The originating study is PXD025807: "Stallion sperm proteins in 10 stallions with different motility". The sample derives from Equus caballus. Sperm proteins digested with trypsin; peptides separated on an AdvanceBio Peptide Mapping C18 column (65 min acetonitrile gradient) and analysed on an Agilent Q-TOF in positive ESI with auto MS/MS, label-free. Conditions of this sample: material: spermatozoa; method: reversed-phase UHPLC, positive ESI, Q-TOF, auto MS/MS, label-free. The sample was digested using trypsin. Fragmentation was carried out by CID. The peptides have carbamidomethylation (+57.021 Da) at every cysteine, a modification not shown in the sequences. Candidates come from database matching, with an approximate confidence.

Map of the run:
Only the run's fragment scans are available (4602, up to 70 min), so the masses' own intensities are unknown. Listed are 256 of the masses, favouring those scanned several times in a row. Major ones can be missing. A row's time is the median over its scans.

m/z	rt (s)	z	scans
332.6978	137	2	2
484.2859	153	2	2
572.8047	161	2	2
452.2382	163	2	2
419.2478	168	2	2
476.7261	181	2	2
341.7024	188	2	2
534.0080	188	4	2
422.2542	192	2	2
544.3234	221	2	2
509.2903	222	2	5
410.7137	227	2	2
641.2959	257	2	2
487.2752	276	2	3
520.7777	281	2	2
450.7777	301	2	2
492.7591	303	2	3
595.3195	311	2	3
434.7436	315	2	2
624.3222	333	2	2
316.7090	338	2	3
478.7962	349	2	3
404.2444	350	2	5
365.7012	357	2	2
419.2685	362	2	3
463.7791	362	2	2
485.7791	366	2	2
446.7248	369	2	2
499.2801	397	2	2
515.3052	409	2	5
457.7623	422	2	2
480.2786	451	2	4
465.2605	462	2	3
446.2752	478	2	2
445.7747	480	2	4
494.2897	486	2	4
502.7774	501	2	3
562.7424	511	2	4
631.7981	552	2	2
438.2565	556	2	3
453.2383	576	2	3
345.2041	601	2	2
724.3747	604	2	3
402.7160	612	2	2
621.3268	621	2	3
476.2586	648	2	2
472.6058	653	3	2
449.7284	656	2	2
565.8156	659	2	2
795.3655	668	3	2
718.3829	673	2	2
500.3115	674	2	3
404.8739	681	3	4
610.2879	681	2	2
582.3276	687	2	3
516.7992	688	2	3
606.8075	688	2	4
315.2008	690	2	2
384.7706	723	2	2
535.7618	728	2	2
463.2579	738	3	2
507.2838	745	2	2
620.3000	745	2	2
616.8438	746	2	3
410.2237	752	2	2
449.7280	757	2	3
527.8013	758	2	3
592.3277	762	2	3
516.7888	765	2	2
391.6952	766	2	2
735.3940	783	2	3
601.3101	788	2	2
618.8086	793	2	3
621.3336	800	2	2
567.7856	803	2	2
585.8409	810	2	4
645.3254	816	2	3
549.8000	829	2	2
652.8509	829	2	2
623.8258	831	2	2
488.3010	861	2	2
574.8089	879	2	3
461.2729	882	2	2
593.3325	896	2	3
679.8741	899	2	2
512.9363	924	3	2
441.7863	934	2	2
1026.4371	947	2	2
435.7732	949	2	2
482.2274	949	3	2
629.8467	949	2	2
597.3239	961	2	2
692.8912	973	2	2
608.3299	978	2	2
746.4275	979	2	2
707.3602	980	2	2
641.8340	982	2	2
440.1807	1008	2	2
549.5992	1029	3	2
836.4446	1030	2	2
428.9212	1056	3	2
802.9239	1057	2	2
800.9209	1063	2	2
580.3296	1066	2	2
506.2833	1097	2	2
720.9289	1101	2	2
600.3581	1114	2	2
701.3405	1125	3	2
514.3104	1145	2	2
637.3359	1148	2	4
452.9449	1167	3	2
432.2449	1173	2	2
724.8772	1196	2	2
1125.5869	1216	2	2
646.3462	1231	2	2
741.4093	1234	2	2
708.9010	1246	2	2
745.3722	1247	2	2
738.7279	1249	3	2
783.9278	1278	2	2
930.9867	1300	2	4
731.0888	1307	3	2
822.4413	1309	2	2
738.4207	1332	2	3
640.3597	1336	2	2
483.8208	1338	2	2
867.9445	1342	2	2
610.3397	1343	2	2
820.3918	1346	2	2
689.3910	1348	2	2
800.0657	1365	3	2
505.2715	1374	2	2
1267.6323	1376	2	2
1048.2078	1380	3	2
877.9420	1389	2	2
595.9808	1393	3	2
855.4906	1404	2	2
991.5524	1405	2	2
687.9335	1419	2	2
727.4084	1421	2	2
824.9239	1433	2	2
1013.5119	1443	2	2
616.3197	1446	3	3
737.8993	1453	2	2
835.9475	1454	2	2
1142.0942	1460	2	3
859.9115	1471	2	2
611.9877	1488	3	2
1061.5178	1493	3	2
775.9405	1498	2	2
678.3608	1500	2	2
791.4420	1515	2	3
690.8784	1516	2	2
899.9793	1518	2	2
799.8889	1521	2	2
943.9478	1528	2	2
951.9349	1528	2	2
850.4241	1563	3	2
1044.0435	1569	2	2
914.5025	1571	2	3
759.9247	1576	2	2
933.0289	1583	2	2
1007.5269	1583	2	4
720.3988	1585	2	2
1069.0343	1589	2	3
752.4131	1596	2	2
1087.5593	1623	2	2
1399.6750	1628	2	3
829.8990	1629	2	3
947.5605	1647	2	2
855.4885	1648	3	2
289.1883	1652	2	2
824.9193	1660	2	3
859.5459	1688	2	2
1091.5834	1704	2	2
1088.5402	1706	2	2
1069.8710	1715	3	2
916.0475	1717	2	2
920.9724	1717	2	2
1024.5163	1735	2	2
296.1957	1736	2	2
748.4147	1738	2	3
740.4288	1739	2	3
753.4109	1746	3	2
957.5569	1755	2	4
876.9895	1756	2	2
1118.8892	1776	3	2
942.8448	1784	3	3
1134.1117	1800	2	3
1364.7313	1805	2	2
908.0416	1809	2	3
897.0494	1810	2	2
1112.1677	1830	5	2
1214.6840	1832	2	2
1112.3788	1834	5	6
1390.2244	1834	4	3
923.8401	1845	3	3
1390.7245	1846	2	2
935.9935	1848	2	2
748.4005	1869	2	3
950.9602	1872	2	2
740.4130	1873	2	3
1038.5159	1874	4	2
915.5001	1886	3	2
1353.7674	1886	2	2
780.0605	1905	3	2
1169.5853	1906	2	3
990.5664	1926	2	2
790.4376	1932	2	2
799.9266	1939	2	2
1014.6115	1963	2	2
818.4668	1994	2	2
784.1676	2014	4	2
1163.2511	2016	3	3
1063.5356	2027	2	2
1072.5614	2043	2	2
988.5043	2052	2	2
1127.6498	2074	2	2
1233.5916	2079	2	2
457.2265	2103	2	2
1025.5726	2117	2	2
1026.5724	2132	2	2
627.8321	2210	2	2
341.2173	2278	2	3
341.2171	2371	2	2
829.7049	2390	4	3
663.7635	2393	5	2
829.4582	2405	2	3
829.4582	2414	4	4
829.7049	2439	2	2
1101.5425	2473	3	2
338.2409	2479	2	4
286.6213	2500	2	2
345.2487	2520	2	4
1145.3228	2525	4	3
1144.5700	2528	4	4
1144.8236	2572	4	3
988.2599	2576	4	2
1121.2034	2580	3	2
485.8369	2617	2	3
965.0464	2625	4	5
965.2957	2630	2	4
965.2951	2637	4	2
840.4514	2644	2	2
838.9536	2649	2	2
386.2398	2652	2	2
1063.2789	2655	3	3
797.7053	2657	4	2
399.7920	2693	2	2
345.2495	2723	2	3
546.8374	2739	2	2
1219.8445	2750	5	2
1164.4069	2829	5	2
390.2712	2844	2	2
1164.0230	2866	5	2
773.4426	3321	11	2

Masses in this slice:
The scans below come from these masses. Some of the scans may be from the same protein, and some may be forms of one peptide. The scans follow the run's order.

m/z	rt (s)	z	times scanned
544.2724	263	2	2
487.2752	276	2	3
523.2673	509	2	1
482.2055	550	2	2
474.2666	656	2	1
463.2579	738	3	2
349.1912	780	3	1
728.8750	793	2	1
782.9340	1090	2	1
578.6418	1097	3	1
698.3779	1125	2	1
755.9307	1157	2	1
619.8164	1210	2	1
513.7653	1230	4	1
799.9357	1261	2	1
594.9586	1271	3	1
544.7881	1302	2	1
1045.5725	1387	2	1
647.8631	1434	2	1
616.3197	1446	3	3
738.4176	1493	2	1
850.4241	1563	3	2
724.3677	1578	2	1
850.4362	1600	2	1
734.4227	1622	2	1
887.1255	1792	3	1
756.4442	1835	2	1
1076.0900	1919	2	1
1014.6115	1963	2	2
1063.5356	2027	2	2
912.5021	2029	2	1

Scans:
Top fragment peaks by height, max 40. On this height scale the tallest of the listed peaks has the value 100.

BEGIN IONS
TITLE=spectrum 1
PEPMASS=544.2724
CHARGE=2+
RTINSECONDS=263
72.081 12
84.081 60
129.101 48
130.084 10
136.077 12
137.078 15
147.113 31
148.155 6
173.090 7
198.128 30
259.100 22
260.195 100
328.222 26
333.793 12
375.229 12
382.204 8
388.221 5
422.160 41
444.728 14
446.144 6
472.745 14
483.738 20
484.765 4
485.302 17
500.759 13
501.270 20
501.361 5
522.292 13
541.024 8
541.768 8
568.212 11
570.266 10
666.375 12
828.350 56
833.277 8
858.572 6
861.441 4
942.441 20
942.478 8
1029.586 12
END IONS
Labelled peaks: 84.081 (imm K-NH3), 129.101 (y1-H2O), 130.084 (y1-NH3), 136.077 (imm Y), 147.113 (y1), 259.100 (b3), 260.195 (y2), 375.229 (y3), 422.160 (b4), 485.302 (y4-H2O), 500.759 (y8^2), 568.212 (b5-NH3), 666.375 (y5), 828.350 (b7)
Proposed sequence: SGNYYKDIK - 99%
Source protein: Equatorin (A0A9L0TDE5)

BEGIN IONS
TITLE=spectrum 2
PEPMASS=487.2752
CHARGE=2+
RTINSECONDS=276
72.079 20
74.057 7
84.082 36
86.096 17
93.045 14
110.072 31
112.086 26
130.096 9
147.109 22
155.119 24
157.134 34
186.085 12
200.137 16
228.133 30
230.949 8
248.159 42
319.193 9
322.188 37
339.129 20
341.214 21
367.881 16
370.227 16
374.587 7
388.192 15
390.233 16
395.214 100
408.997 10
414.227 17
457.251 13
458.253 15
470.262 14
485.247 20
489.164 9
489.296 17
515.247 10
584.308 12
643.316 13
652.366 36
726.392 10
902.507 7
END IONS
Labelled peaks: 72.079 (imm V), 84.082 (imm K-NH3), 86.096 (imm L/I), 110.072 (imm H), 157.134 (a2), 248.159 (y2), 319.193 (y3), 322.188 (b3), 390.233 (y4), 395.214 (y7^2), 414.227 (b8^2), 457.251 (a4), 485.247 (b4), 489.296 (y5), 584.308 (b5), 652.366 (y6), 726.392 (b7), 902.507 (y8)
Proposed sequence: ALHYVAATK - 99%
Source protein: L-amino-acid oxidase (IL4I1, A0A5F5PJ15)

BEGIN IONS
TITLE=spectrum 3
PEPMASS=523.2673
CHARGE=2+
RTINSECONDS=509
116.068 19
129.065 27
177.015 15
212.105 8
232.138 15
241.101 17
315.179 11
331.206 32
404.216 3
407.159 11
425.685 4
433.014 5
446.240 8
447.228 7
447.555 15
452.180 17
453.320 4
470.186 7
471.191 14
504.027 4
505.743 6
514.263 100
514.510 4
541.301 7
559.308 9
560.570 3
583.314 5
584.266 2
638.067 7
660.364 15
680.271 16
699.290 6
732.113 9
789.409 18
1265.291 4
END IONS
Labelled peaks: 232.138 (y2), 331.206 (y3), 446.240 (y4), 470.186 (b4-NH3), 514.263 (p-H2O^2), 541.301 (y5-H2O), 660.364 (y6), 789.409 (y7)
Proposed sequence: QQETLDVGR - 99%
Source protein: Ciliary microtubule inner protein 2A (CIMIP2A, F6ZE89)

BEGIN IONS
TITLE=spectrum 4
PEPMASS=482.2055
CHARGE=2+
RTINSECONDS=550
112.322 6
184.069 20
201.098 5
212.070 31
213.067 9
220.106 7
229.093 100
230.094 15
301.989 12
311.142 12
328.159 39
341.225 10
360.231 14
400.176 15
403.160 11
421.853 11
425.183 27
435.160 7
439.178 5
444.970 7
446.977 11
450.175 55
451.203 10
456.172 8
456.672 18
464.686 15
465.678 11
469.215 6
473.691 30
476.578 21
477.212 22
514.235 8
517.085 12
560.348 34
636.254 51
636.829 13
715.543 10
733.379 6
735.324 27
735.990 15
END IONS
Labelled peaks: 201.098 (a2), 212.070 (b2-NH3), 229.093 (b2), 230.094 (b2 M+1), 328.159 (b3), 425.183 (y6^2), 450.175 (y3), 473.691 (p-NH3^2), 514.235 (b4), 636.254 (y4), 735.324 (y5)
Proposed sequence: NNVWCDR - 95%
Source protein: Lysozyme A (LYZL4, F6ZMI7)

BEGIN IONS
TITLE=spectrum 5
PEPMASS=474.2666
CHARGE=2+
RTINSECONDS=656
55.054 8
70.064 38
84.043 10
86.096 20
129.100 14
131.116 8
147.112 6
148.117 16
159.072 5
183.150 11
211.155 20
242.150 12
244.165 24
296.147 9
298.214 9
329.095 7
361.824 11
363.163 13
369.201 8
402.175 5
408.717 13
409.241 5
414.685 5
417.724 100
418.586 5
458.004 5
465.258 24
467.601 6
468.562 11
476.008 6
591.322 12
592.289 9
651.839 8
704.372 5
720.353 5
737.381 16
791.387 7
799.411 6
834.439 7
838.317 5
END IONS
Labelled peaks: 70.064 (imm P), 84.043 (imm Q-NH3), 86.096 (imm L/I), 129.100 (y1-H2O), 147.112 (y1), 183.150 (a2), 242.150 (int(QL)), 244.165 (y2), 369.201 (y6^2), 408.717 (y7-H2O^2), 417.724 (y7^2), 465.258 (p-H2O^2), 591.322 (y5-H2O), 704.372 (b6), 737.381 (y6), 834.439 (y7)
Proposed sequence: LPQLDHPK - 95%
Source protein: Ciliary microtubule inner protein 2A (CIMIP2A, F6ZE89)

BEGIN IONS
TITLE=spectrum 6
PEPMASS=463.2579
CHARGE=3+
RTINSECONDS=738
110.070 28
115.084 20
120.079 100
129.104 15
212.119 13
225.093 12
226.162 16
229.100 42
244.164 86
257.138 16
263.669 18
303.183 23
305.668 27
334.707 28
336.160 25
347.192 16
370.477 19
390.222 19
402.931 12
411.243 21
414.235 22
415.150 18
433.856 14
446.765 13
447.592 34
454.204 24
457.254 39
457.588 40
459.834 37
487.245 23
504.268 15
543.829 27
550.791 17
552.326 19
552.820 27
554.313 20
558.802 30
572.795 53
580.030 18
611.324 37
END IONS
Labelled peaks: 110.070 (imm H), 120.079 (imm F), 212.119 (b3-H2O^2), 244.164 (y2), 257.138 (a2), 390.222 (b6^2), 414.235 (y10^3), 446.765 (b7^2), 457.254 (p-H2O^3), 457.588 (p-NH3^3), 504.268 (b8^2), 552.326 (y9^2), 554.313 (b4), 572.795 (b9^2)
Proposed sequence: FHRLPQLDHPK - 95%
Source protein: Ciliary microtubule inner protein 2A (CIMIP2A, F6ZE89)

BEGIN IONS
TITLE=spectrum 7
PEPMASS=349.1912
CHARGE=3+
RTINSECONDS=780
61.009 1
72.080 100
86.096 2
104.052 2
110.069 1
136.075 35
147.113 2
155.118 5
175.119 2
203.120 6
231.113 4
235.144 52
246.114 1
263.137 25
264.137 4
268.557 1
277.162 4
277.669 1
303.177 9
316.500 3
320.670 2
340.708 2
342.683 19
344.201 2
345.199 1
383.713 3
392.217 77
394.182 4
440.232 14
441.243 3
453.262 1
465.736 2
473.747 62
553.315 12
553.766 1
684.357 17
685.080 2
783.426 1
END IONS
Labelled peaks: 72.080 (imm V), 86.096 (imm L/I), 104.052 (imm M), 110.069 (imm H), 136.075 (imm Y), 175.119 (y1), 203.120 (int(VM-CO)), 231.113 (int(VM)), 235.144 (a2), 263.137 (b2), 277.162 (y4^2), 303.177 (y2), 342.683 (y5^2), 344.201 (int(VML)), 392.217 (y6^2), 440.232 (y3), 473.747 (y7^2), 553.315 (y4), 684.357 (y5), 783.426 (y6)
Proposed sequence: VYVMLHQR - 99%
Source protein: Zona pellucida binding protein (ZPBP, A0A3Q2GWC0)

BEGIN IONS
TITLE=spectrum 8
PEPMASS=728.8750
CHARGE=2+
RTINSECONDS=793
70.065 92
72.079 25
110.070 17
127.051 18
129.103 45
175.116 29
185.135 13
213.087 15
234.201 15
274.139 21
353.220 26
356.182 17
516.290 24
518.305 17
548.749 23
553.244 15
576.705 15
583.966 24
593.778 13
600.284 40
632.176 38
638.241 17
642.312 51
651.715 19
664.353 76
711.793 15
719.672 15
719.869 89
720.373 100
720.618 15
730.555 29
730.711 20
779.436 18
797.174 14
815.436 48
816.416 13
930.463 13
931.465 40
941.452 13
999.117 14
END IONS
Labelled peaks: 72.079 (imm V), 175.116 (y1), 516.290 (y5), 642.312 (b5), 664.353 (y12^2), 719.869 (p-H2O^2), 720.373 (p-NH3^2), 815.436 (y8), 930.463 (y9), 941.452 (b8)
Proposed sequence: ERQLDEAVGNVAR - 90%
Source protein: A-kinase anchoring protein 4 (AKAP4, F6Y5Z4)

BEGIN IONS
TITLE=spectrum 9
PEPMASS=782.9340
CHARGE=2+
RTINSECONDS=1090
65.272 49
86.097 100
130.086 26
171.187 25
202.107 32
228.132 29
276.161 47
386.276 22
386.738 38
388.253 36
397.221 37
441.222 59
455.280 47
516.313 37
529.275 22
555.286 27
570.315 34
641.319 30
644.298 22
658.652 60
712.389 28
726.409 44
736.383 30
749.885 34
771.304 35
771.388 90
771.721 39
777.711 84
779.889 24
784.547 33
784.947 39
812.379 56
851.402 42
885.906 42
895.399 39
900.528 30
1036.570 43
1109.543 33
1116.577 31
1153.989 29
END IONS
Labelled peaks: 86.097 (imm L/I), 130.086 (y1-NH3), 388.253 (y4), 516.313 (y5), 529.275 (b5), 570.315 (y6-NH3), 1036.570 (y10)
Proposed sequence: AALLCHALQAQAAVK - 55%; QGVGLGGLRGGGAPRGR - 15%; anything else - 30%
Source protein: IQ motif containing F1 (LOC100060924, A0A9L0STZ4), if the peptide is right

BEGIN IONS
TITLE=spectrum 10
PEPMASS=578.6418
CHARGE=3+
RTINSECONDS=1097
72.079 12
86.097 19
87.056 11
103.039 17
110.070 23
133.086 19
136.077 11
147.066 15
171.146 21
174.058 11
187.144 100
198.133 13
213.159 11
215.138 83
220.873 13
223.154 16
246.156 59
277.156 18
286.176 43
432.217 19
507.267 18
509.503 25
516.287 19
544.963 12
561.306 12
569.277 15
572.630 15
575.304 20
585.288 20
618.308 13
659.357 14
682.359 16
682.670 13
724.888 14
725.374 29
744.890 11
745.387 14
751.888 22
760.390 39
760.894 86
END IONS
Labelled peaks: 72.079 (imm V), 86.097 (imm L/I), 110.070 (imm H), 187.144 (a2), 213.159 (int(LV)), 215.138 (b2), 246.156 (y2), 286.176 (b3), 432.217 (y4), 507.267 (y14^3), 516.287 (y9^2), 569.277 (y5), 572.630 (p-H2O^3), 659.357 (y12^2), 682.359 (y6), 724.888 (y13^2), 744.890 (b14^2), 745.387 (b14^2 M+1), 751.888 (y14-NH3^2), 760.390 (y14^2)
Proposed sequence: TLAMQASHLVLHADAR - 99%
Source protein: Stabilizer of axonemal microtubules 5 (SAXO5, F6YUL7)

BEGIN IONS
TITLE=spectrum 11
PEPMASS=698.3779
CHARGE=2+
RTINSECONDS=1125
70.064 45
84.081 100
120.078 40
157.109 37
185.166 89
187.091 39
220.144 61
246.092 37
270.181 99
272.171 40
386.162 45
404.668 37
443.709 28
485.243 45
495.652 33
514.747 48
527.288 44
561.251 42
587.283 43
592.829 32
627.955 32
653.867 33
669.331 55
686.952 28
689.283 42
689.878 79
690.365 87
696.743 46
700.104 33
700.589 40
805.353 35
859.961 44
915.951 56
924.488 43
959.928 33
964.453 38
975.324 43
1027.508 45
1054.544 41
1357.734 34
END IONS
Labelled peaks: 70.064 (imm P), 157.109 (y1-H2O), 272.171 (y2), 527.288 (y9-H2O^2), 592.829 (y10^2), 669.331 (b6), 689.878 (p-NH3^2), 1054.544 (y9-NH3)
Proposed sequence: NPICALGERLPR - 90%
Source protein: Ciliary microtubule inner protein 2A (CIMIP2A, F6ZE89)

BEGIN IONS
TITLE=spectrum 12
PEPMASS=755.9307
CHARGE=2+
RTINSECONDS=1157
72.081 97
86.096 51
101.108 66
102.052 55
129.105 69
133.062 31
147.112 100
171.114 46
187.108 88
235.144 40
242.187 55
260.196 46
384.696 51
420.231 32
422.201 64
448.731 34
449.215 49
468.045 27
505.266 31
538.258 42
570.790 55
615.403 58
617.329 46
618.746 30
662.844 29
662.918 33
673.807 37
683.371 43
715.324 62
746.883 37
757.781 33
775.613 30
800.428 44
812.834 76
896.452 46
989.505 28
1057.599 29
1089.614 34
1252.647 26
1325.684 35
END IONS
Labelled peaks: 72.081 (imm V), 86.096 (imm L/I), 101.108 (imm K), 147.112 (y1), 260.196 (y2), 448.731 (b9^2), 505.266 (b10^2), 615.403 (y5), 617.329 (b12-H2O^2), 896.452 (b9)
Proposed sequence: AGVARPQTDLLELK - 90%
Source protein: Sperm microtubule inner protein 4 (SPMIP4, F6XPI7)

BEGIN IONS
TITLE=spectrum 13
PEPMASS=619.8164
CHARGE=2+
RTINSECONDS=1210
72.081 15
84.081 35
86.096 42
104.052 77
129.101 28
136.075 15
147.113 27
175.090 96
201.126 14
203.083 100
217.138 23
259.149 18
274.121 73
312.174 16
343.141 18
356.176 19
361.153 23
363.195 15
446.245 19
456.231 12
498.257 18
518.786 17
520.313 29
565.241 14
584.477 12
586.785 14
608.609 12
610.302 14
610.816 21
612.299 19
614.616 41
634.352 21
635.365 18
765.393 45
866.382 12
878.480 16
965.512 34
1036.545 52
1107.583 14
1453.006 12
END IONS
Labelled peaks: 84.081 (imm K-NH3), 86.096 (imm L/I), 104.052 (imm M), 129.101 (y1-H2O), 136.075 (imm Y), 147.113 (y1), 175.090 (a2), 203.083 (b2), 274.121 (b3), 343.141 (b4-H2O), 361.153 (b4), 456.231 (b5-H2O), 518.786 (y9^2), 520.313 (y4), 610.816 (p-H2O^2), 634.352 (y5), 765.393 (y6), 878.480 (y7), 965.512 (y8), 1036.545 (y9), 1107.583 (y10)
Proposed sequence: MAASIMNPYIK - 99%
Source protein: ATP synthase peripheral stalk subunit OSCP, mitochondrial (ATP5PO, A0A9L0SXV8)

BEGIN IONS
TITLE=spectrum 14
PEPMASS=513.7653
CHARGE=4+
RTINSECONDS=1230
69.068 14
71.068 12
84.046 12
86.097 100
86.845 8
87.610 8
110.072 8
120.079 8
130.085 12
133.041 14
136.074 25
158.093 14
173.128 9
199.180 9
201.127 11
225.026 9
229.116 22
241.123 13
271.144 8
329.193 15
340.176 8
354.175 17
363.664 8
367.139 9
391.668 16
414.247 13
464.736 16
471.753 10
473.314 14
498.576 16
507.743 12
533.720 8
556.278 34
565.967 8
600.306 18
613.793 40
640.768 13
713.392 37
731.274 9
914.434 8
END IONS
Labelled peaks: 86.097 (imm L/I), 110.072 (imm H), 120.079 (imm F), 158.093 (y1-NH3), 229.116 (int(ID)), 329.193 (y3), 507.743 (y8^2), 556.278 (y9^2), 600.306 (b5), 613.793 (y10^2), 713.392 (b6)
Proposed sequence: LRNSELIDPSFQWHGPR - 90%
Source protein: Zona pellucida binding protein (ZPBP, A0A3Q2GWC0)

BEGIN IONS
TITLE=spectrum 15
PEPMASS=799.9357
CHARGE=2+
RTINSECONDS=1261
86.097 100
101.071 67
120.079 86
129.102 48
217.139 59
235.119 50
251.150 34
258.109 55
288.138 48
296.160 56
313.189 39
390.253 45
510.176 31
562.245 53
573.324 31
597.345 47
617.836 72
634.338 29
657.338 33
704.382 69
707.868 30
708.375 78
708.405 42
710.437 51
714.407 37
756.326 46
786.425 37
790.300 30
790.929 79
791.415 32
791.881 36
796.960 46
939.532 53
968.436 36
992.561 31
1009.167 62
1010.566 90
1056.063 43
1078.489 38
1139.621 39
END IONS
Labelled peaks: 86.097 (imm L/I), 101.071 (imm Q), 120.079 (imm F), 597.345 (y5), 634.338 (y11^2), 707.868 (y12^2), 710.437 (y6), 790.929 (p-H2O^2), 791.415 (p-NH3^2), 939.532 (y8), 992.561 (y9-H2O), 1010.566 (y9), 1139.621 (y10)
Proposed sequence: ALFQEAQTLHALTR - 99%
Source protein: Membrane spanning 4-domains A14 (MS4A14, F6Q3M1)

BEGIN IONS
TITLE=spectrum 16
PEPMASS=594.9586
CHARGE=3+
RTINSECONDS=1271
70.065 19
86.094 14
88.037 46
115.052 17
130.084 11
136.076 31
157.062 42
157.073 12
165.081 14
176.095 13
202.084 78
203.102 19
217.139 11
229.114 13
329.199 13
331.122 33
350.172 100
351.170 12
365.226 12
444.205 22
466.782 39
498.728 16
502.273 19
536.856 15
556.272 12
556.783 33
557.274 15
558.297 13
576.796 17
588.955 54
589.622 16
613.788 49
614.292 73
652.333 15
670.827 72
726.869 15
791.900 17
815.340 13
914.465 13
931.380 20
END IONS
Relative to scan 14, the neutral mass is about 269.18 Da lighter. Recurring here: that scan's y3, y9^2 and y10^2. Shifted by that mass: that scan's b5 to 331.122 (b3 here), b6 to 444.205 (b4 here).
Labelled peaks: 70.065 (imm P), 86.094 (imm L/I), 202.084 (b2), 329.199 (y3), 331.122 (b3), 444.205 (b4), 556.272 (y9^2), 588.955 (p-H2O^3), 613.788 (y10^2), 614.292 (y10^2 M+1), 652.333 (y5), 726.869 (y12^2)
Proposed sequence: NSELIDPSFQWHGPR - 99%
Source protein: Zona pellucida binding protein (ZPBP, A0A3Q2GWC0)

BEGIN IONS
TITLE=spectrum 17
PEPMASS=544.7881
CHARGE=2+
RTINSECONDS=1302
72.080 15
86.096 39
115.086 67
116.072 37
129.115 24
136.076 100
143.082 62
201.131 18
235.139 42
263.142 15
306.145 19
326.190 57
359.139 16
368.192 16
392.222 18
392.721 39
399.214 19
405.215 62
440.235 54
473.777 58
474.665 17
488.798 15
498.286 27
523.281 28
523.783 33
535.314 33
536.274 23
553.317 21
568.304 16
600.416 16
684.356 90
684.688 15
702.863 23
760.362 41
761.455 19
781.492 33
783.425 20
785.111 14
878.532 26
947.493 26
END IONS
Against scan 7, the neutral mass is about 43.01 Da heavier. The peaks in common include scan 7's y3, y4, y5, y6 and y6^2. Shifted by that mass: that scan's b2 to 306.145.
Labelled peaks: 72.080 (imm V), 86.096 (imm L/I), 115.086 (a1), 136.076 (imm Y), 143.082 (b1), 306.145 (b2), 392.222 (y6^2), 405.215 (b3), 440.235 (y3), 536.274 (p-NH3^2), 553.317 (y4), 684.356 (y5), 783.425 (y6)
Proposed sequence: [+43.0058]-VYVMLHQR - 90%
Source protein: Zona pellucida binding protein (ZPBP, A0A3Q2GWC0)

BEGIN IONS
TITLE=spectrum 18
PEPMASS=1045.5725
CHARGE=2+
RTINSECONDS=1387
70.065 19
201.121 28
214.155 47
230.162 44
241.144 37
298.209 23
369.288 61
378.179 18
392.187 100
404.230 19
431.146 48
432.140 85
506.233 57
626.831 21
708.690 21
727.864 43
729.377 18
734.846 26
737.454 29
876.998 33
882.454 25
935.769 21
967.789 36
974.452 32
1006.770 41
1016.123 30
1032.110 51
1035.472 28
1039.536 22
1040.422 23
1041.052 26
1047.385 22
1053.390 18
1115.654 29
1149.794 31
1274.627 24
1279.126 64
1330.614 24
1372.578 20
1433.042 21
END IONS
Labelled peaks: 70.065 (imm P), 298.209 (b3), 378.179 (y3), 506.233 (y4), 1330.614 (y11)
Proposed sequence: LLALVIHPEEEVQIQACK - 90%
Source protein: Armadillo repeat containing 12 (ARMC12, F6ZT76)

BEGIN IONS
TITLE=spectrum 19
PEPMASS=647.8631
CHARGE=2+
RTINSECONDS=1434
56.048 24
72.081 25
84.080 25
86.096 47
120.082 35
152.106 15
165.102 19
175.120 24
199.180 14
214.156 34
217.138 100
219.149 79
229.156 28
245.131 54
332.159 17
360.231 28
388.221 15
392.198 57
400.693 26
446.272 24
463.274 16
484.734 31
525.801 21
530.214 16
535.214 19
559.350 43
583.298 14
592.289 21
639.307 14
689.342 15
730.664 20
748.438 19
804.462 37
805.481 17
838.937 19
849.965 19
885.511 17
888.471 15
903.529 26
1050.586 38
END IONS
Labelled peaks: 72.081 (imm V), 86.096 (imm L/I), 120.082 (imm F), 175.120 (y1), 217.138 (a2), 245.131 (b2), 392.198 (b3), 446.272 (y4), 525.801 (y10^2), 559.350 (y5), 804.462 (y8), 885.511 (y9-H2O), 888.471 (b9-H2O), 903.529 (y9), 1050.586 (y10)
Proposed sequence: MIFVGTSLGTIR - 99%
Source protein: Cilia- and flagella-associated protein 57 (CFAP57, F6TVM2)

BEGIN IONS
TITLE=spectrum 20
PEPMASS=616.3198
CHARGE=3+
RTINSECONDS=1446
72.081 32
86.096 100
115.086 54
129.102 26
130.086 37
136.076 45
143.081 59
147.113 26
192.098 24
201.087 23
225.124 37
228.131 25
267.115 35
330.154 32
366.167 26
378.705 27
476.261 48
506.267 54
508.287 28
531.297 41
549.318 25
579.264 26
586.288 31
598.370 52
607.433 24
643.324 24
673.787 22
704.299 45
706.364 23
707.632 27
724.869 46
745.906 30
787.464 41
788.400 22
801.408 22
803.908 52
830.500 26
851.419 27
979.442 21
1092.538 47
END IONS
Labelled peaks: 72.081 (imm V), 86.096 (imm L/I), 115.086 (a2), 129.102 (y1-H2O), 130.086 (y1-NH3), 136.076 (imm Y), 143.081 (b2), 147.113 (y1), 192.098 (b4-NH3^2), 378.705 (y6^2), 506.267 (y4), 643.324 (y5), 788.400 (y14^2)
Proposed sequence: AAEKGYSVGDLLHEVMK - 90%
Source protein: A-kinase anchoring protein 4 (AKAP4, F6Y5Z4)

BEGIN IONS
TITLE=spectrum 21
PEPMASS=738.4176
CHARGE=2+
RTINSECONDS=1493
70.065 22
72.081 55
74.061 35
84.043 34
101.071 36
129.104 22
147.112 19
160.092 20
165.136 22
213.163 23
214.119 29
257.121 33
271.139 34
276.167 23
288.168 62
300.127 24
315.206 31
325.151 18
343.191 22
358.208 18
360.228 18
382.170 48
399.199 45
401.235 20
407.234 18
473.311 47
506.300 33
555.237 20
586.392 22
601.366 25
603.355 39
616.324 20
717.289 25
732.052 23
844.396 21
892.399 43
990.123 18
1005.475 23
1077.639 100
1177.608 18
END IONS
Labelled peaks: 70.065 (imm P), 72.081 (imm V), 74.061 (imm T), 84.043 (imm Q-NH3), 101.071 (imm Q), 147.112 (y1), 214.119 (b3), 271.139 (b4), 382.170 (b5-NH3), 399.199 (b5), 506.300 (y4), 603.355 (y10^2), 1077.639 (y9)
Proposed sequence: GGVGQPLFLTPYVK - 90%
Source protein: Probable serine carboxypeptidase CPVL (CPVL, F6R5V4)
Probable co-eluting peptide: VLFLLGADGGCVTR/2 at m/z 739.40, with 276.167 (y2), 360.228 (b3), 473.311 (b4), 586.392 (b5), 892.399 (y9), 1005.475 (y10)

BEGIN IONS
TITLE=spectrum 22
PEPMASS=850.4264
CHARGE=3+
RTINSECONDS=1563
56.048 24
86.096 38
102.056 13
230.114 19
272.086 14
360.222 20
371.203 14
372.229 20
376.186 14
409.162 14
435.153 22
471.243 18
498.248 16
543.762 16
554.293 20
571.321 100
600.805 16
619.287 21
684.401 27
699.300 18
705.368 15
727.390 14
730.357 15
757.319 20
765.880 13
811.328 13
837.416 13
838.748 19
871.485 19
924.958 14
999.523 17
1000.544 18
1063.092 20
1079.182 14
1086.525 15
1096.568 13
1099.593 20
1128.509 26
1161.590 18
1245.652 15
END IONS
Labelled peaks: -
Proposed sequence: no confident match

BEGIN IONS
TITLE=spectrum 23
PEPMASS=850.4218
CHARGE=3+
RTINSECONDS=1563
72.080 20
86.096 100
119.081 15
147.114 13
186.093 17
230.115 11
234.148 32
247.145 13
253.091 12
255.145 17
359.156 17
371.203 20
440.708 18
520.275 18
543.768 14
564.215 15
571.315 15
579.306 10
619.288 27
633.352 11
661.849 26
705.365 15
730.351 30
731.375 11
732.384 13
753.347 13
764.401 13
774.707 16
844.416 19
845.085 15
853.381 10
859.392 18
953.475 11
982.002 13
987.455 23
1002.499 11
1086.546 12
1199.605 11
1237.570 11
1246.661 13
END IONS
Labelled peaks: -
Proposed sequence: unknown

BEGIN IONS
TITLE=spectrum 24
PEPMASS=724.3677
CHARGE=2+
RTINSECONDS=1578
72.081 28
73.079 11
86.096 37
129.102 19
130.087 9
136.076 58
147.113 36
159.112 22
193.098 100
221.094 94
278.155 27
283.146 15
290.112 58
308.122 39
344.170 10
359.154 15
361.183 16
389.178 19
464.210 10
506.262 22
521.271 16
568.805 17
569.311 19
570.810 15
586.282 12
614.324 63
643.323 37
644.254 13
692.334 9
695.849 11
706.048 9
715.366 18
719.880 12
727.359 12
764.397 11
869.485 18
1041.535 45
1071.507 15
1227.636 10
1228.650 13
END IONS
Compared with scan 20, this peptide measures about 399.22 Da lighter. Recurring here: scan 20's y1, y4 and y5.
Labelled peaks: 72.081 (imm V), 86.096 (imm L/I), 129.102 (y1-H2O), 130.087 (y1-NH3), 136.076 (imm Y), 147.113 (y1), 193.098 (a2), 221.094 (b2), 278.155 (y2), 290.112 (b3-H2O), 308.122 (b3), 359.154 (int(SVGD)), 389.178 (b4-H2O), 464.210 (b5), 506.262 (y4), 521.271 (y9^2), 570.810 (y10^2), 614.324 (y11^2), 643.323 (y5), 692.334 (b7), 695.849 (y12^2), 715.366 (p-H2O^2), 869.485 (y7), 1041.535 (y9), 1071.507 (b10), 1227.636 (y11), 1228.650 (y11 M+1)
Proposed sequence: GYSVGDLLHEVMK - 99%
Source protein: A-kinase anchoring protein 4 (AKAP4, F6Y5Z4)

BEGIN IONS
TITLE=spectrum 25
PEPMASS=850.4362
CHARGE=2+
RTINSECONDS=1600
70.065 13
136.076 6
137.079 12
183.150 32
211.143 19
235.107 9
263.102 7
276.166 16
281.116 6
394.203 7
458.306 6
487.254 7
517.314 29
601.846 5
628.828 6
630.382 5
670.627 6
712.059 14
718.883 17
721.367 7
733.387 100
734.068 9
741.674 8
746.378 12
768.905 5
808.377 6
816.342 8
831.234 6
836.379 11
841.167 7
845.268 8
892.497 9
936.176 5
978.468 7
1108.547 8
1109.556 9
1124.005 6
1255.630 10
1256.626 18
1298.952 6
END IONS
Labelled peaks: 70.065 (imm P), 136.076 (imm Y), 183.150 (int(PI-CO)), 211.143 (int(PI)), 235.107 (b2), 263.102 (int(DF)), 276.166 (y2), 487.254 (int(PIFE)), 517.314 (y4), 630.382 (y5), 721.367 (b6), 733.387 (y12^2), 768.905 (y13^2), 808.377 (b7), 892.497 (y7), 1108.547 (y9), 1109.556 (y9 M+1), 1255.630 (y10)
Proposed sequence: YAPIFESDFIQITR - 99%
Source protein: Golgi associated RAB2 interactor family member 4 (GARIN4, A0A3Q2H0P7)

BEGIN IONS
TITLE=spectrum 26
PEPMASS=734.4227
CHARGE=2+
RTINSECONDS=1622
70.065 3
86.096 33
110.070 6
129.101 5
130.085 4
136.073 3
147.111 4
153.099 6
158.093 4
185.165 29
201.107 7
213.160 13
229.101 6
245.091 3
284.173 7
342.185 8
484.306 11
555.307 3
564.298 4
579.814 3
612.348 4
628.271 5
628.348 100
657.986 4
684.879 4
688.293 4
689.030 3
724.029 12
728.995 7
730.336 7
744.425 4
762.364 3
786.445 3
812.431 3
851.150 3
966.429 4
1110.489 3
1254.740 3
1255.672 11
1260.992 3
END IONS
Labelled peaks: 70.065 (imm P), 86.096 (imm L/I), 110.070 (imm H), 129.101 (y1-H2O), 130.085 (y1-NH3), 147.111 (y1), 185.165 (a2), 213.160 (b2), 229.101 (int(PM)), 284.173 (y2), 342.185 (int(IPM)), 579.814 (y9^2), 628.348 (y10^2), 684.879 (y11^2), 786.445 (y6), 1255.672 (y10)
Proposed sequence: VIPMLQEFIIHK - 99%
Source protein: Dynein axonemal heavy chain 7 (DNAH7, A0A9L0RNP3)

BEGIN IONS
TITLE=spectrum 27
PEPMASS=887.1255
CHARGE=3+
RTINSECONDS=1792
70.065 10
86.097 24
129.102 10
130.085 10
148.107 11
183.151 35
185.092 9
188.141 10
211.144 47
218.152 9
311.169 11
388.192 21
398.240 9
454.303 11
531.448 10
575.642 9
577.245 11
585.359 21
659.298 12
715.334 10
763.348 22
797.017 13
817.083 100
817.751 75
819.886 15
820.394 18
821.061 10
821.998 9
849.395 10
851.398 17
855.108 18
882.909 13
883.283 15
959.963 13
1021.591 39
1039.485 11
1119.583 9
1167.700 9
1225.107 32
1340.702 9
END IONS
Labelled peaks: 70.065 (imm P), 86.097 (imm L/I), 129.102 (y1-H2O), 130.085 (y1-NH3), 183.151 (a2), 211.144 (b2), 585.359 (y5), 763.348 (b13^2), 817.083 (y21^3), 819.886 (b14^2), 820.394 (b14^2 M+1), 1021.591 (y9), 1225.107 (y21^2)
Proposed sequence: PLPDSMFCAQQIHIPPELPDILK - 60%; anything else - 40%
Source protein: Ropporin-1-like protein (ROPN1L, F6ZXW0), if the peptide is right

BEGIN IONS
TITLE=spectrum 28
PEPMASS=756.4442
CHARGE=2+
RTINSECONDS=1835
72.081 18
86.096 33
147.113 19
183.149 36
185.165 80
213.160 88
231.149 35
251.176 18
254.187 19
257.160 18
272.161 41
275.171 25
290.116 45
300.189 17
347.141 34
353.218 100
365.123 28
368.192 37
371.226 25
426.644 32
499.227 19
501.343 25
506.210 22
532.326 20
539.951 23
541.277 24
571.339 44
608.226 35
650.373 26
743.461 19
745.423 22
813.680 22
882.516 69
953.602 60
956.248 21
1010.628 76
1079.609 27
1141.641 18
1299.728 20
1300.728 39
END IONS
Labelled peaks: 72.081 (imm V), 86.096 (imm L/I), 147.113 (y1), 185.165 (a2), 213.160 (b2), 257.160 (y2-H2O), 275.171 (y2), 290.116 (int(SAM)), 300.189 (b3), 347.141 (int(SAMG)), 353.218 (b4-H2O), 371.226 (b4), 501.343 (y4), 541.277 (b6-H2O), 571.339 (y10^2), 650.373 (y12^2), 743.461 (y6), 882.516 (b9), 953.602 (y8), 1010.628 (y9), 1299.728 (y12)
Proposed sequence: IVSAMGPILEILQK - 99%
Source protein: Chromosome 6 C12orf60 homolog (C6H12orf60, F6WWE9)

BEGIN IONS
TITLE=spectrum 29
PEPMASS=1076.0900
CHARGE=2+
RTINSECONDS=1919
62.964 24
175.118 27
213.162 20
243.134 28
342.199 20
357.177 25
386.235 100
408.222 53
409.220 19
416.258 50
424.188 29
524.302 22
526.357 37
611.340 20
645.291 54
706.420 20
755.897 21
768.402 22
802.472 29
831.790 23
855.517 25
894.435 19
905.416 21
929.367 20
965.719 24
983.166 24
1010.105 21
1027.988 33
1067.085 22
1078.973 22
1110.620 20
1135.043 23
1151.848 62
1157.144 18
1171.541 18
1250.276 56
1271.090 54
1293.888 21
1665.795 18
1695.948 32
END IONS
Labelled peaks: 175.118 (y1), 213.162 (b2), 342.199 (b3), 416.258 (y4), 755.897 (y13^2), 855.517 (b8), 1067.085 (p-H2O^2)
Proposed sequence: VLELVSTIWDSELHIAGLR - 65%; anything else - 35%
Source protein: Armadillo repeat containing 12 (ARMC12, F6ZT76), if the peptide is right

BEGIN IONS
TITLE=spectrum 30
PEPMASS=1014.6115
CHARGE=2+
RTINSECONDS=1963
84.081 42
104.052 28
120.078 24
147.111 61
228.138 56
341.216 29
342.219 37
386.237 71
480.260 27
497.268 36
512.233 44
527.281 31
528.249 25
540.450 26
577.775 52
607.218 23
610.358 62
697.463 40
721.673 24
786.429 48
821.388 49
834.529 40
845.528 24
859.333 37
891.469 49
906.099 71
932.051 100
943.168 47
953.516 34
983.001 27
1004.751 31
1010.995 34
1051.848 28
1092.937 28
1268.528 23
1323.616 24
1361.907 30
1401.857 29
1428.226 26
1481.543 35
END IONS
Labelled peaks: 84.081 (imm K-NH3), 147.111 (y1), 228.138 (b2), 341.216 (b3), 497.268 (b5-H2O), 610.358 (b6-H2O), 697.463 (y7), 834.529 (y8)
Proposed sequence: [+43.0058]-ALLSSLSGPVLLHAPVVALK - 40%; anything else - 60%
Source protein: L-amino-acid oxidase (IL4I1, A0A5F5PJ15), if the peptide is right

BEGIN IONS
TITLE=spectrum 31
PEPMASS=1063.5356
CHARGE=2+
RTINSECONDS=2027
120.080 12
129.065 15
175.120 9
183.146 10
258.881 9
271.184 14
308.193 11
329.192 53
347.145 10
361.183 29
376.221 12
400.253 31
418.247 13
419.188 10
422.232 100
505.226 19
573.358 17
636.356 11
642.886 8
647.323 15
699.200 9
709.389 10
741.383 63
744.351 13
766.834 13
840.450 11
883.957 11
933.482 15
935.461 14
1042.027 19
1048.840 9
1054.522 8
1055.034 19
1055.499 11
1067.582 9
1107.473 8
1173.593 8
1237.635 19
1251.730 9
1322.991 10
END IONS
Labelled peaks: 120.080 (imm F), 361.183 (b3), 376.221 (y3), 741.383 (b7-H2O), 935.461 (y8), 1054.522 (p-H2O^2), 1055.034 (p-NH3^2), 1173.593 (b11-H2O)
Proposed sequence: [+43.0058]-FGIVEGLMTTVHSYTATQK - 25%; anything else - 75%
Source protein: Glyceraldehyde-3-phosphate dehydrogenase (GAPDHS, A0A3Q2LU41), if the peptide is right

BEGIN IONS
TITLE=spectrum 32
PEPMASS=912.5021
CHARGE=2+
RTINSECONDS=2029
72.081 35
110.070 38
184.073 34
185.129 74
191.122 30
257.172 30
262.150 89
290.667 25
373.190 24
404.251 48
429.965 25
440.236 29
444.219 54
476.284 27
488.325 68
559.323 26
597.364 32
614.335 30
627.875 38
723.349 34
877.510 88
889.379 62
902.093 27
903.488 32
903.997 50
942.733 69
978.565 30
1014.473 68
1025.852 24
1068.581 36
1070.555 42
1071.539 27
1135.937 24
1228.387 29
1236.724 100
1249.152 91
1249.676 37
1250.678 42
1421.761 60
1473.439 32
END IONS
Labelled peaks: 72.081 (imm V), 185.129 (b2), 262.150 (y2), 488.325 (y4), 614.335 (b7-H2O), 877.510 (y7), 903.488 (p-H2O^2), 903.997 (p-NH3^2), 1249.676 (y11), 1250.678 (y11 M+1), 1421.761 (y13)
Proposed sequence: LAAFTAGSEVFEILLSR - 90%
Source protein: Dynein axonemal heavy chain 10 (DNAH10, A0A3Q2H5S1)

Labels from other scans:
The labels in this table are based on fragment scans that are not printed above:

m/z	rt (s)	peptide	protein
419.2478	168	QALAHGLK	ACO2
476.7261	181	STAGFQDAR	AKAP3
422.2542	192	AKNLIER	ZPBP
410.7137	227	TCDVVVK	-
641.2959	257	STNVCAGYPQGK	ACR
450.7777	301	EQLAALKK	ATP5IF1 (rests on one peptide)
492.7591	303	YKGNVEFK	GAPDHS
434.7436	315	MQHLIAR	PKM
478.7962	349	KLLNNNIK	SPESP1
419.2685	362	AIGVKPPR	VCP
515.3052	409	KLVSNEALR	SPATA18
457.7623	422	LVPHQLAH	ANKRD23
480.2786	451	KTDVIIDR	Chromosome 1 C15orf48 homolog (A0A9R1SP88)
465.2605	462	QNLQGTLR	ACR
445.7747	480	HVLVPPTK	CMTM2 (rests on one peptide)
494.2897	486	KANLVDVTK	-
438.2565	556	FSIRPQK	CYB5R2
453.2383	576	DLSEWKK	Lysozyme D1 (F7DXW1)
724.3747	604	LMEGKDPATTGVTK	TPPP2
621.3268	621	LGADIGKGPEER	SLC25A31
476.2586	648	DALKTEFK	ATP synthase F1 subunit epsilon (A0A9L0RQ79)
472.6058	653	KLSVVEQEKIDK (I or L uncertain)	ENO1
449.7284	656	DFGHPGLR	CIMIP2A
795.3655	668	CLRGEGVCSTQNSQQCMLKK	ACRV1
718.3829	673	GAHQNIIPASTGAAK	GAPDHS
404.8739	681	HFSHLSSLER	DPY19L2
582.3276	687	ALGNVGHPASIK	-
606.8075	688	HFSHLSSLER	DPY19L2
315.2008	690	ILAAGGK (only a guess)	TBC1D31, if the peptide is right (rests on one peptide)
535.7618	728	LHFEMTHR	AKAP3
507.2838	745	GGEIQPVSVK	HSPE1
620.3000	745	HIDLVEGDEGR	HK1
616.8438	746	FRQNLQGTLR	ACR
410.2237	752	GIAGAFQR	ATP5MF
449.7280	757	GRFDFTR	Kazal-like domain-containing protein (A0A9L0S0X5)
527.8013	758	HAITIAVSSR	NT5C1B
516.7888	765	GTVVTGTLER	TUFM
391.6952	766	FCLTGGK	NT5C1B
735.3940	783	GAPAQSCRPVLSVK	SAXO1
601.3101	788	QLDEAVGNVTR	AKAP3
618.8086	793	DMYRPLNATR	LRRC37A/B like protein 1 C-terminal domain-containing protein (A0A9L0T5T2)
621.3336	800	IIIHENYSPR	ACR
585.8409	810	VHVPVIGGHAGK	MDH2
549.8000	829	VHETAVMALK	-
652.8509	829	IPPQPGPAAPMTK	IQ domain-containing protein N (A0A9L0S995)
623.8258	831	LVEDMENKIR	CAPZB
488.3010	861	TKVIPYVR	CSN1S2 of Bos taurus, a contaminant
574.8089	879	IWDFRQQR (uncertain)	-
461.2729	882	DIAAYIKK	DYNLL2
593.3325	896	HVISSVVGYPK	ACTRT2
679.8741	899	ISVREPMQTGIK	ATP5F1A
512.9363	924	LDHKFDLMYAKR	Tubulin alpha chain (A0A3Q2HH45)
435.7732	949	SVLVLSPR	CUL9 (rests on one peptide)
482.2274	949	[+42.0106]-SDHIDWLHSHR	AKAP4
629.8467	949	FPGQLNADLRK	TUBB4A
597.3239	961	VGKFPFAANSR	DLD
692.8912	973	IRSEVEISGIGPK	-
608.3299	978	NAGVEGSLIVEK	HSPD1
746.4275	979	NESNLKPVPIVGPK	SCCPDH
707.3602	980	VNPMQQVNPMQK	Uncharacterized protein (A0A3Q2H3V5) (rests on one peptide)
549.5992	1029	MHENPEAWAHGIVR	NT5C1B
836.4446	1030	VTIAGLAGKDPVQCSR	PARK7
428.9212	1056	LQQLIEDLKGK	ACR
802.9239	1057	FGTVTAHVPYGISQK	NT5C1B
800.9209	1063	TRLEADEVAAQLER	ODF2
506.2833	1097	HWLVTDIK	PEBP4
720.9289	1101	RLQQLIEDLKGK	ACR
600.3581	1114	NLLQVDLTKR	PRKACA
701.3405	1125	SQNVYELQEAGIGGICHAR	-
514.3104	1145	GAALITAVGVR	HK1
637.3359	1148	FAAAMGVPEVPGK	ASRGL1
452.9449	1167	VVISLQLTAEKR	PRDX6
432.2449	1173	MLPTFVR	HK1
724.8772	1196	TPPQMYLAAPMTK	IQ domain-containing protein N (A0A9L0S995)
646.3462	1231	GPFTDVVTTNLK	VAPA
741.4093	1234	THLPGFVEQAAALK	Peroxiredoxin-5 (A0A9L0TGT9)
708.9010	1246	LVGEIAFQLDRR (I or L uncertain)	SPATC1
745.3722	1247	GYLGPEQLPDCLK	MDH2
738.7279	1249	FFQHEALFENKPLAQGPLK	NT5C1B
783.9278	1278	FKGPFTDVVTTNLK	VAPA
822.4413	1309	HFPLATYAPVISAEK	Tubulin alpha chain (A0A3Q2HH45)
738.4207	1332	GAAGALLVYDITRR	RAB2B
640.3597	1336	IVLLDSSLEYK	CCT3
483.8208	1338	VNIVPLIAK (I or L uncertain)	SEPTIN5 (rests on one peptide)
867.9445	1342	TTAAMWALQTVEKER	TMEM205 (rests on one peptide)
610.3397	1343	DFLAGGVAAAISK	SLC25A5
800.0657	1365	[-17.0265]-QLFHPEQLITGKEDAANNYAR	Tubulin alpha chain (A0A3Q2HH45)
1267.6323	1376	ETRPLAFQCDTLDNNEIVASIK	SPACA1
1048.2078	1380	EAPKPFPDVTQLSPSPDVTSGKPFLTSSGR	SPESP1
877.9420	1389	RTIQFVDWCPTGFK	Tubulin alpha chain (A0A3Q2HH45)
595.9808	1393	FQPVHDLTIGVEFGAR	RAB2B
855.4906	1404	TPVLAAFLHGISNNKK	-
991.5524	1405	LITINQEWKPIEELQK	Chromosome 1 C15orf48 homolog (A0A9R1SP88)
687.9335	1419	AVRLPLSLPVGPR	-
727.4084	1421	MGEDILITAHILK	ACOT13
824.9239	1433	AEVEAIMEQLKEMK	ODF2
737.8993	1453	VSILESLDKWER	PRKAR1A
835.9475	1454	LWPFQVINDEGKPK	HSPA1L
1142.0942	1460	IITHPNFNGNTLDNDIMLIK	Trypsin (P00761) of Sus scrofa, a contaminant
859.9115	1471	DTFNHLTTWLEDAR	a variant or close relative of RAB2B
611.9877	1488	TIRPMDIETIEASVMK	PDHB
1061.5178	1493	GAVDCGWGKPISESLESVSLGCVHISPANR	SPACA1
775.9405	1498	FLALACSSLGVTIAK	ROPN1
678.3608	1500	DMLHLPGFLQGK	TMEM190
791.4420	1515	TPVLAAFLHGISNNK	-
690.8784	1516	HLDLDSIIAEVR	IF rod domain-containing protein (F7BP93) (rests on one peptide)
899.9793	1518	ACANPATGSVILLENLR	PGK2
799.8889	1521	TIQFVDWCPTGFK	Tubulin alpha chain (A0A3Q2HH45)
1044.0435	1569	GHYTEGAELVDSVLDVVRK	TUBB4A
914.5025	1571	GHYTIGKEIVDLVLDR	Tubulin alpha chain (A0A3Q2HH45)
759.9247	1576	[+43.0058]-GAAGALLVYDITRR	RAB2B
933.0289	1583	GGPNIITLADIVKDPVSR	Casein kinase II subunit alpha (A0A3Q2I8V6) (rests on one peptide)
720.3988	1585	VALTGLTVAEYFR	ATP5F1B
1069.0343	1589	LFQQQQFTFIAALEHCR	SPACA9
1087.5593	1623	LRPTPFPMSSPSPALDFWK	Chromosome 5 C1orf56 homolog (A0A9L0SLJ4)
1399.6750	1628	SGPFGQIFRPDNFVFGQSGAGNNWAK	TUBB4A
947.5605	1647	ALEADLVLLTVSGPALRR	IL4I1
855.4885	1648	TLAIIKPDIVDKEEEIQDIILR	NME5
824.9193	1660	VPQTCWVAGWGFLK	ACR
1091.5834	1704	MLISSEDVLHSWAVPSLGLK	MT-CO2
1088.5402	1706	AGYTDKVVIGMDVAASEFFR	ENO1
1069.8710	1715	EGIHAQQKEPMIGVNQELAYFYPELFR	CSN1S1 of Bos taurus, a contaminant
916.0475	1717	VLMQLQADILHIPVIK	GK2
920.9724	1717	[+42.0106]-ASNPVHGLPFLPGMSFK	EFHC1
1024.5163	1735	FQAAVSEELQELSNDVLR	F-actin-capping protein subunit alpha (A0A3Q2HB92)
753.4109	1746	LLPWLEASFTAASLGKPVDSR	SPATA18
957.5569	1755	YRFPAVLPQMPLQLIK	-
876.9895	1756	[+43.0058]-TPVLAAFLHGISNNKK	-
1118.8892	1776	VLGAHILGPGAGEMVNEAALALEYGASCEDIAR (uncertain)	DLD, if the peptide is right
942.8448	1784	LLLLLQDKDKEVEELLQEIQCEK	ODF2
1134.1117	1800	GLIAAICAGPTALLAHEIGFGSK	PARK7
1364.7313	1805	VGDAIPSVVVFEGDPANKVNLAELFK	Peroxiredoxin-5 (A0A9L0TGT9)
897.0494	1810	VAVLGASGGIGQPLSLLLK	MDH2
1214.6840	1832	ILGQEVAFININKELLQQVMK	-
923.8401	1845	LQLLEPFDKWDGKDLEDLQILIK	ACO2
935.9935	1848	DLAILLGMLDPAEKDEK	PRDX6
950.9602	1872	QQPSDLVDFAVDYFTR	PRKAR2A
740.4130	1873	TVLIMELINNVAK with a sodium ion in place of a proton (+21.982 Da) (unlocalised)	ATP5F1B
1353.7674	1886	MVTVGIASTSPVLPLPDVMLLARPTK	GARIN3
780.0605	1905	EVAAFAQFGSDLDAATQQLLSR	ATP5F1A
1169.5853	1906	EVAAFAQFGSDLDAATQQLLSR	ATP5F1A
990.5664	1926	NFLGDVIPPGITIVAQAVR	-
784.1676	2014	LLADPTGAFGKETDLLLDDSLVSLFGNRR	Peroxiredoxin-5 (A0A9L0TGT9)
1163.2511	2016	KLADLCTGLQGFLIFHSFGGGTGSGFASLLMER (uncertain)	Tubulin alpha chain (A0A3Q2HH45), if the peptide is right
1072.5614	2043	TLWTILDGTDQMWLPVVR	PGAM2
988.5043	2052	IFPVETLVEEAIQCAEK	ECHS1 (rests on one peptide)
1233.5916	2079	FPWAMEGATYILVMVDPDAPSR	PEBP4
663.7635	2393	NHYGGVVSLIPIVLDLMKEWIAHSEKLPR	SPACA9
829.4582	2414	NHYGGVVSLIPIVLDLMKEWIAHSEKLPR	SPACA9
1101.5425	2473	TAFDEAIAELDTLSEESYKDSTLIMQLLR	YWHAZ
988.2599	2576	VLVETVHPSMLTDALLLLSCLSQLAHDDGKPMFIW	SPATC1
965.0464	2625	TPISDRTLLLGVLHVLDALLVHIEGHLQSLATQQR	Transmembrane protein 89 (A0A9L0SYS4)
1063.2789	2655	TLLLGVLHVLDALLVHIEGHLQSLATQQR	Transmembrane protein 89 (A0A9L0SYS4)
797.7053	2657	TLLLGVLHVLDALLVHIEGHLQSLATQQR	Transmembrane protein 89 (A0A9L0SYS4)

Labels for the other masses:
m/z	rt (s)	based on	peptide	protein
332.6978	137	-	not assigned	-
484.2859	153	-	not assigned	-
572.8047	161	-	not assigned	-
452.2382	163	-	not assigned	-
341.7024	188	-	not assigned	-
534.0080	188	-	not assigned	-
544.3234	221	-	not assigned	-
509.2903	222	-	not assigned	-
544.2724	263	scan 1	SGNYYKDIK	Equatorin (A0A9L0TDE5)
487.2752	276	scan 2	ALHYVAATK	IL4I1
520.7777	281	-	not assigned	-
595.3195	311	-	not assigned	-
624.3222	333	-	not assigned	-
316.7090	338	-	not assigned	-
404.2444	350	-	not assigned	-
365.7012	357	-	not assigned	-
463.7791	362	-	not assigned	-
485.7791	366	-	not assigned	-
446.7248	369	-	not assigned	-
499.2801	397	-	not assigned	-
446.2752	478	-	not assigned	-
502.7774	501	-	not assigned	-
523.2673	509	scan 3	QQETLDVGR	CIMIP2A
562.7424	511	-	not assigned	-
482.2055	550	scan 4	NNVWCDR	LYZL4
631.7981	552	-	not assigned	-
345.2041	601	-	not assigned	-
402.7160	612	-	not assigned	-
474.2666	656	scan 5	LPQLDHPK	CIMIP2A
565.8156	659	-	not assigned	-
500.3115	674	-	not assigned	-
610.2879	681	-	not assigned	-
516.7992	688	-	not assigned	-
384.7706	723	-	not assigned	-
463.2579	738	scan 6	FHRLPQLDHPK	CIMIP2A
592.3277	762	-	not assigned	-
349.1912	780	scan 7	VYVMLHQR	ZPBP
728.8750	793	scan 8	ERQLDEAVGNVAR	AKAP4
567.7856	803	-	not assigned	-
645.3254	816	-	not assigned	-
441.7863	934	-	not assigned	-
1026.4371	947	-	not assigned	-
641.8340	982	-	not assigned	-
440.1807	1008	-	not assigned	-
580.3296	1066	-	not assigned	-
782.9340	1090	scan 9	AALLCHALQAQAAVK (uncertain)	IQ motif containing F1 (A0A9L0STZ4), if the peptide is right
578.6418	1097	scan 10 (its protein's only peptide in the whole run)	TLAMQASHLVLHADAR	SAXO5 (rests on one peptide)
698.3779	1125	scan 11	NPICALGERLPR	CIMIP2A
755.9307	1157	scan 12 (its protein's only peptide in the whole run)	AGVARPQTDLLELK	SPMIP4 (rests on one peptide)
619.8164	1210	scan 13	MAASIMNPYIK	ATP5PO
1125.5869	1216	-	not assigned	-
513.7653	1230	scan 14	LRNSELIDPSFQWHGPR	ZPBP
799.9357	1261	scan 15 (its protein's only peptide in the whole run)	ALFQEAQTLHALTR	MS4A14 (rests on one peptide)
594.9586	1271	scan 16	NSELIDPSFQWHGPR	ZPBP
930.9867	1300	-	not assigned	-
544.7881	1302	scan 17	[+43.0058]-VYVMLHQR	ZPBP
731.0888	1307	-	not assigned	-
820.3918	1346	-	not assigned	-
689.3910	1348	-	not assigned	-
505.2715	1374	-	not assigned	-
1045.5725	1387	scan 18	LLALVIHPEEEVQIQACK	ARMC12
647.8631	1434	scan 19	MIFVGTSLGTIR	CFAP57
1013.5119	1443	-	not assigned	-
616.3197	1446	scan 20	AAEKGYSVGDLLHEVMK	AKAP4
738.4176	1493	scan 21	GGVGQPLFLTPYVK	CPVL
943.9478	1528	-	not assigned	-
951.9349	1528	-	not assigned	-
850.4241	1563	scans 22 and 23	not assigned	-
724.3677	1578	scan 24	GYSVGDLLHEVMK	AKAP4
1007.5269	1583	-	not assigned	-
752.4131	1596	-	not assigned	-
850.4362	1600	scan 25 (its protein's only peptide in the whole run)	YAPIFESDFIQITR	GARIN4 (rests on one peptide)
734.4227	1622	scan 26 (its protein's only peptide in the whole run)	VIPMLQEFIIHK	DNAH7 (rests on one peptide)
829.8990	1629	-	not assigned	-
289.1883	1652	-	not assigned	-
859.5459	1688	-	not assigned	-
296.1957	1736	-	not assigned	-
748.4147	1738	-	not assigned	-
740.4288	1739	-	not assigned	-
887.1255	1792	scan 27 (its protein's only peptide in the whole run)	PLPDSMFCAQQIHIPPELPDILK (uncertain)	ROPN1L, if the peptide is right (rests on one peptide)
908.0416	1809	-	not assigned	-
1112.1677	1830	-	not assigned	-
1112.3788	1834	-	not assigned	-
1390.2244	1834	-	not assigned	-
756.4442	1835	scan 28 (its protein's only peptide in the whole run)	IVSAMGPILEILQK	C6H12orf60 (rests on one peptide)
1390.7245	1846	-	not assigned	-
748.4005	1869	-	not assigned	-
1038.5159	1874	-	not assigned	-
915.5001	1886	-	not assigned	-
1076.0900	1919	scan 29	VLELVSTIWDSELHIAGLR (uncertain)	ARMC12, if the peptide is right
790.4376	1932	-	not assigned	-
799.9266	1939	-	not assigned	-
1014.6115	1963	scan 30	[+43.0058]-ALLSSLSGPVLLHAPVVALK (only a guess)	IL4I1, if the peptide is right
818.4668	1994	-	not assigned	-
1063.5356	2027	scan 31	[+43.0058]-FGIVEGLMTTVHSYTATQK (only a guess)	GAPDHS, if the peptide is right
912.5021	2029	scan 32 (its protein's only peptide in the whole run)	LAAFTAGSEVFEILLSR	DNAH10 (rests on one peptide)
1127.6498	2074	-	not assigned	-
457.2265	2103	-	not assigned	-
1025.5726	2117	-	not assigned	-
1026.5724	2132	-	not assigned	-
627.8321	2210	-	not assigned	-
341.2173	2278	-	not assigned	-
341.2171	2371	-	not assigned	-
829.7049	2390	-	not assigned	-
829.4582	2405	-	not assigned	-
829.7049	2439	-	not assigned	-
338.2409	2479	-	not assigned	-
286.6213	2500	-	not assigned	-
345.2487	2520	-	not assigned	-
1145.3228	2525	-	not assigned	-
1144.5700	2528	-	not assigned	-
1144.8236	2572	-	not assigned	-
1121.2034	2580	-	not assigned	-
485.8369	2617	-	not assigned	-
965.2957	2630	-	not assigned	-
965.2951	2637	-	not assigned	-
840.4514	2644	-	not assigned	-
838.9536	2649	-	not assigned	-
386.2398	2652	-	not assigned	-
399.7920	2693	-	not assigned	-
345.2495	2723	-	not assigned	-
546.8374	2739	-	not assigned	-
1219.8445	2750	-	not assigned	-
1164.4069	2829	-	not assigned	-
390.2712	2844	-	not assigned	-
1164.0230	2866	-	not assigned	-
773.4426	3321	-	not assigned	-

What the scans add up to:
- Scans 3, 5, 6 and 11: 4 peptides of Ciliary microtubule inner protein 2A (CIMIP2A, F6ZE89). These scans cover residues 193-212 and 257-268 of its 320 residues.
- Scans 7, 14, 16 and 17: 3 peptides of Zona pellucida binding protein (ZPBP, A0A3Q2GWC0). These scans cover residues 205-212 and 223-239 of its 497 residues.
- Scans 8, 20 and 24: 3 peptides of A-kinase anchoring protein 4 (AKAP4, F6Y5Z4). These scans cover residues 805-821 and 825-837 of its 848 residues.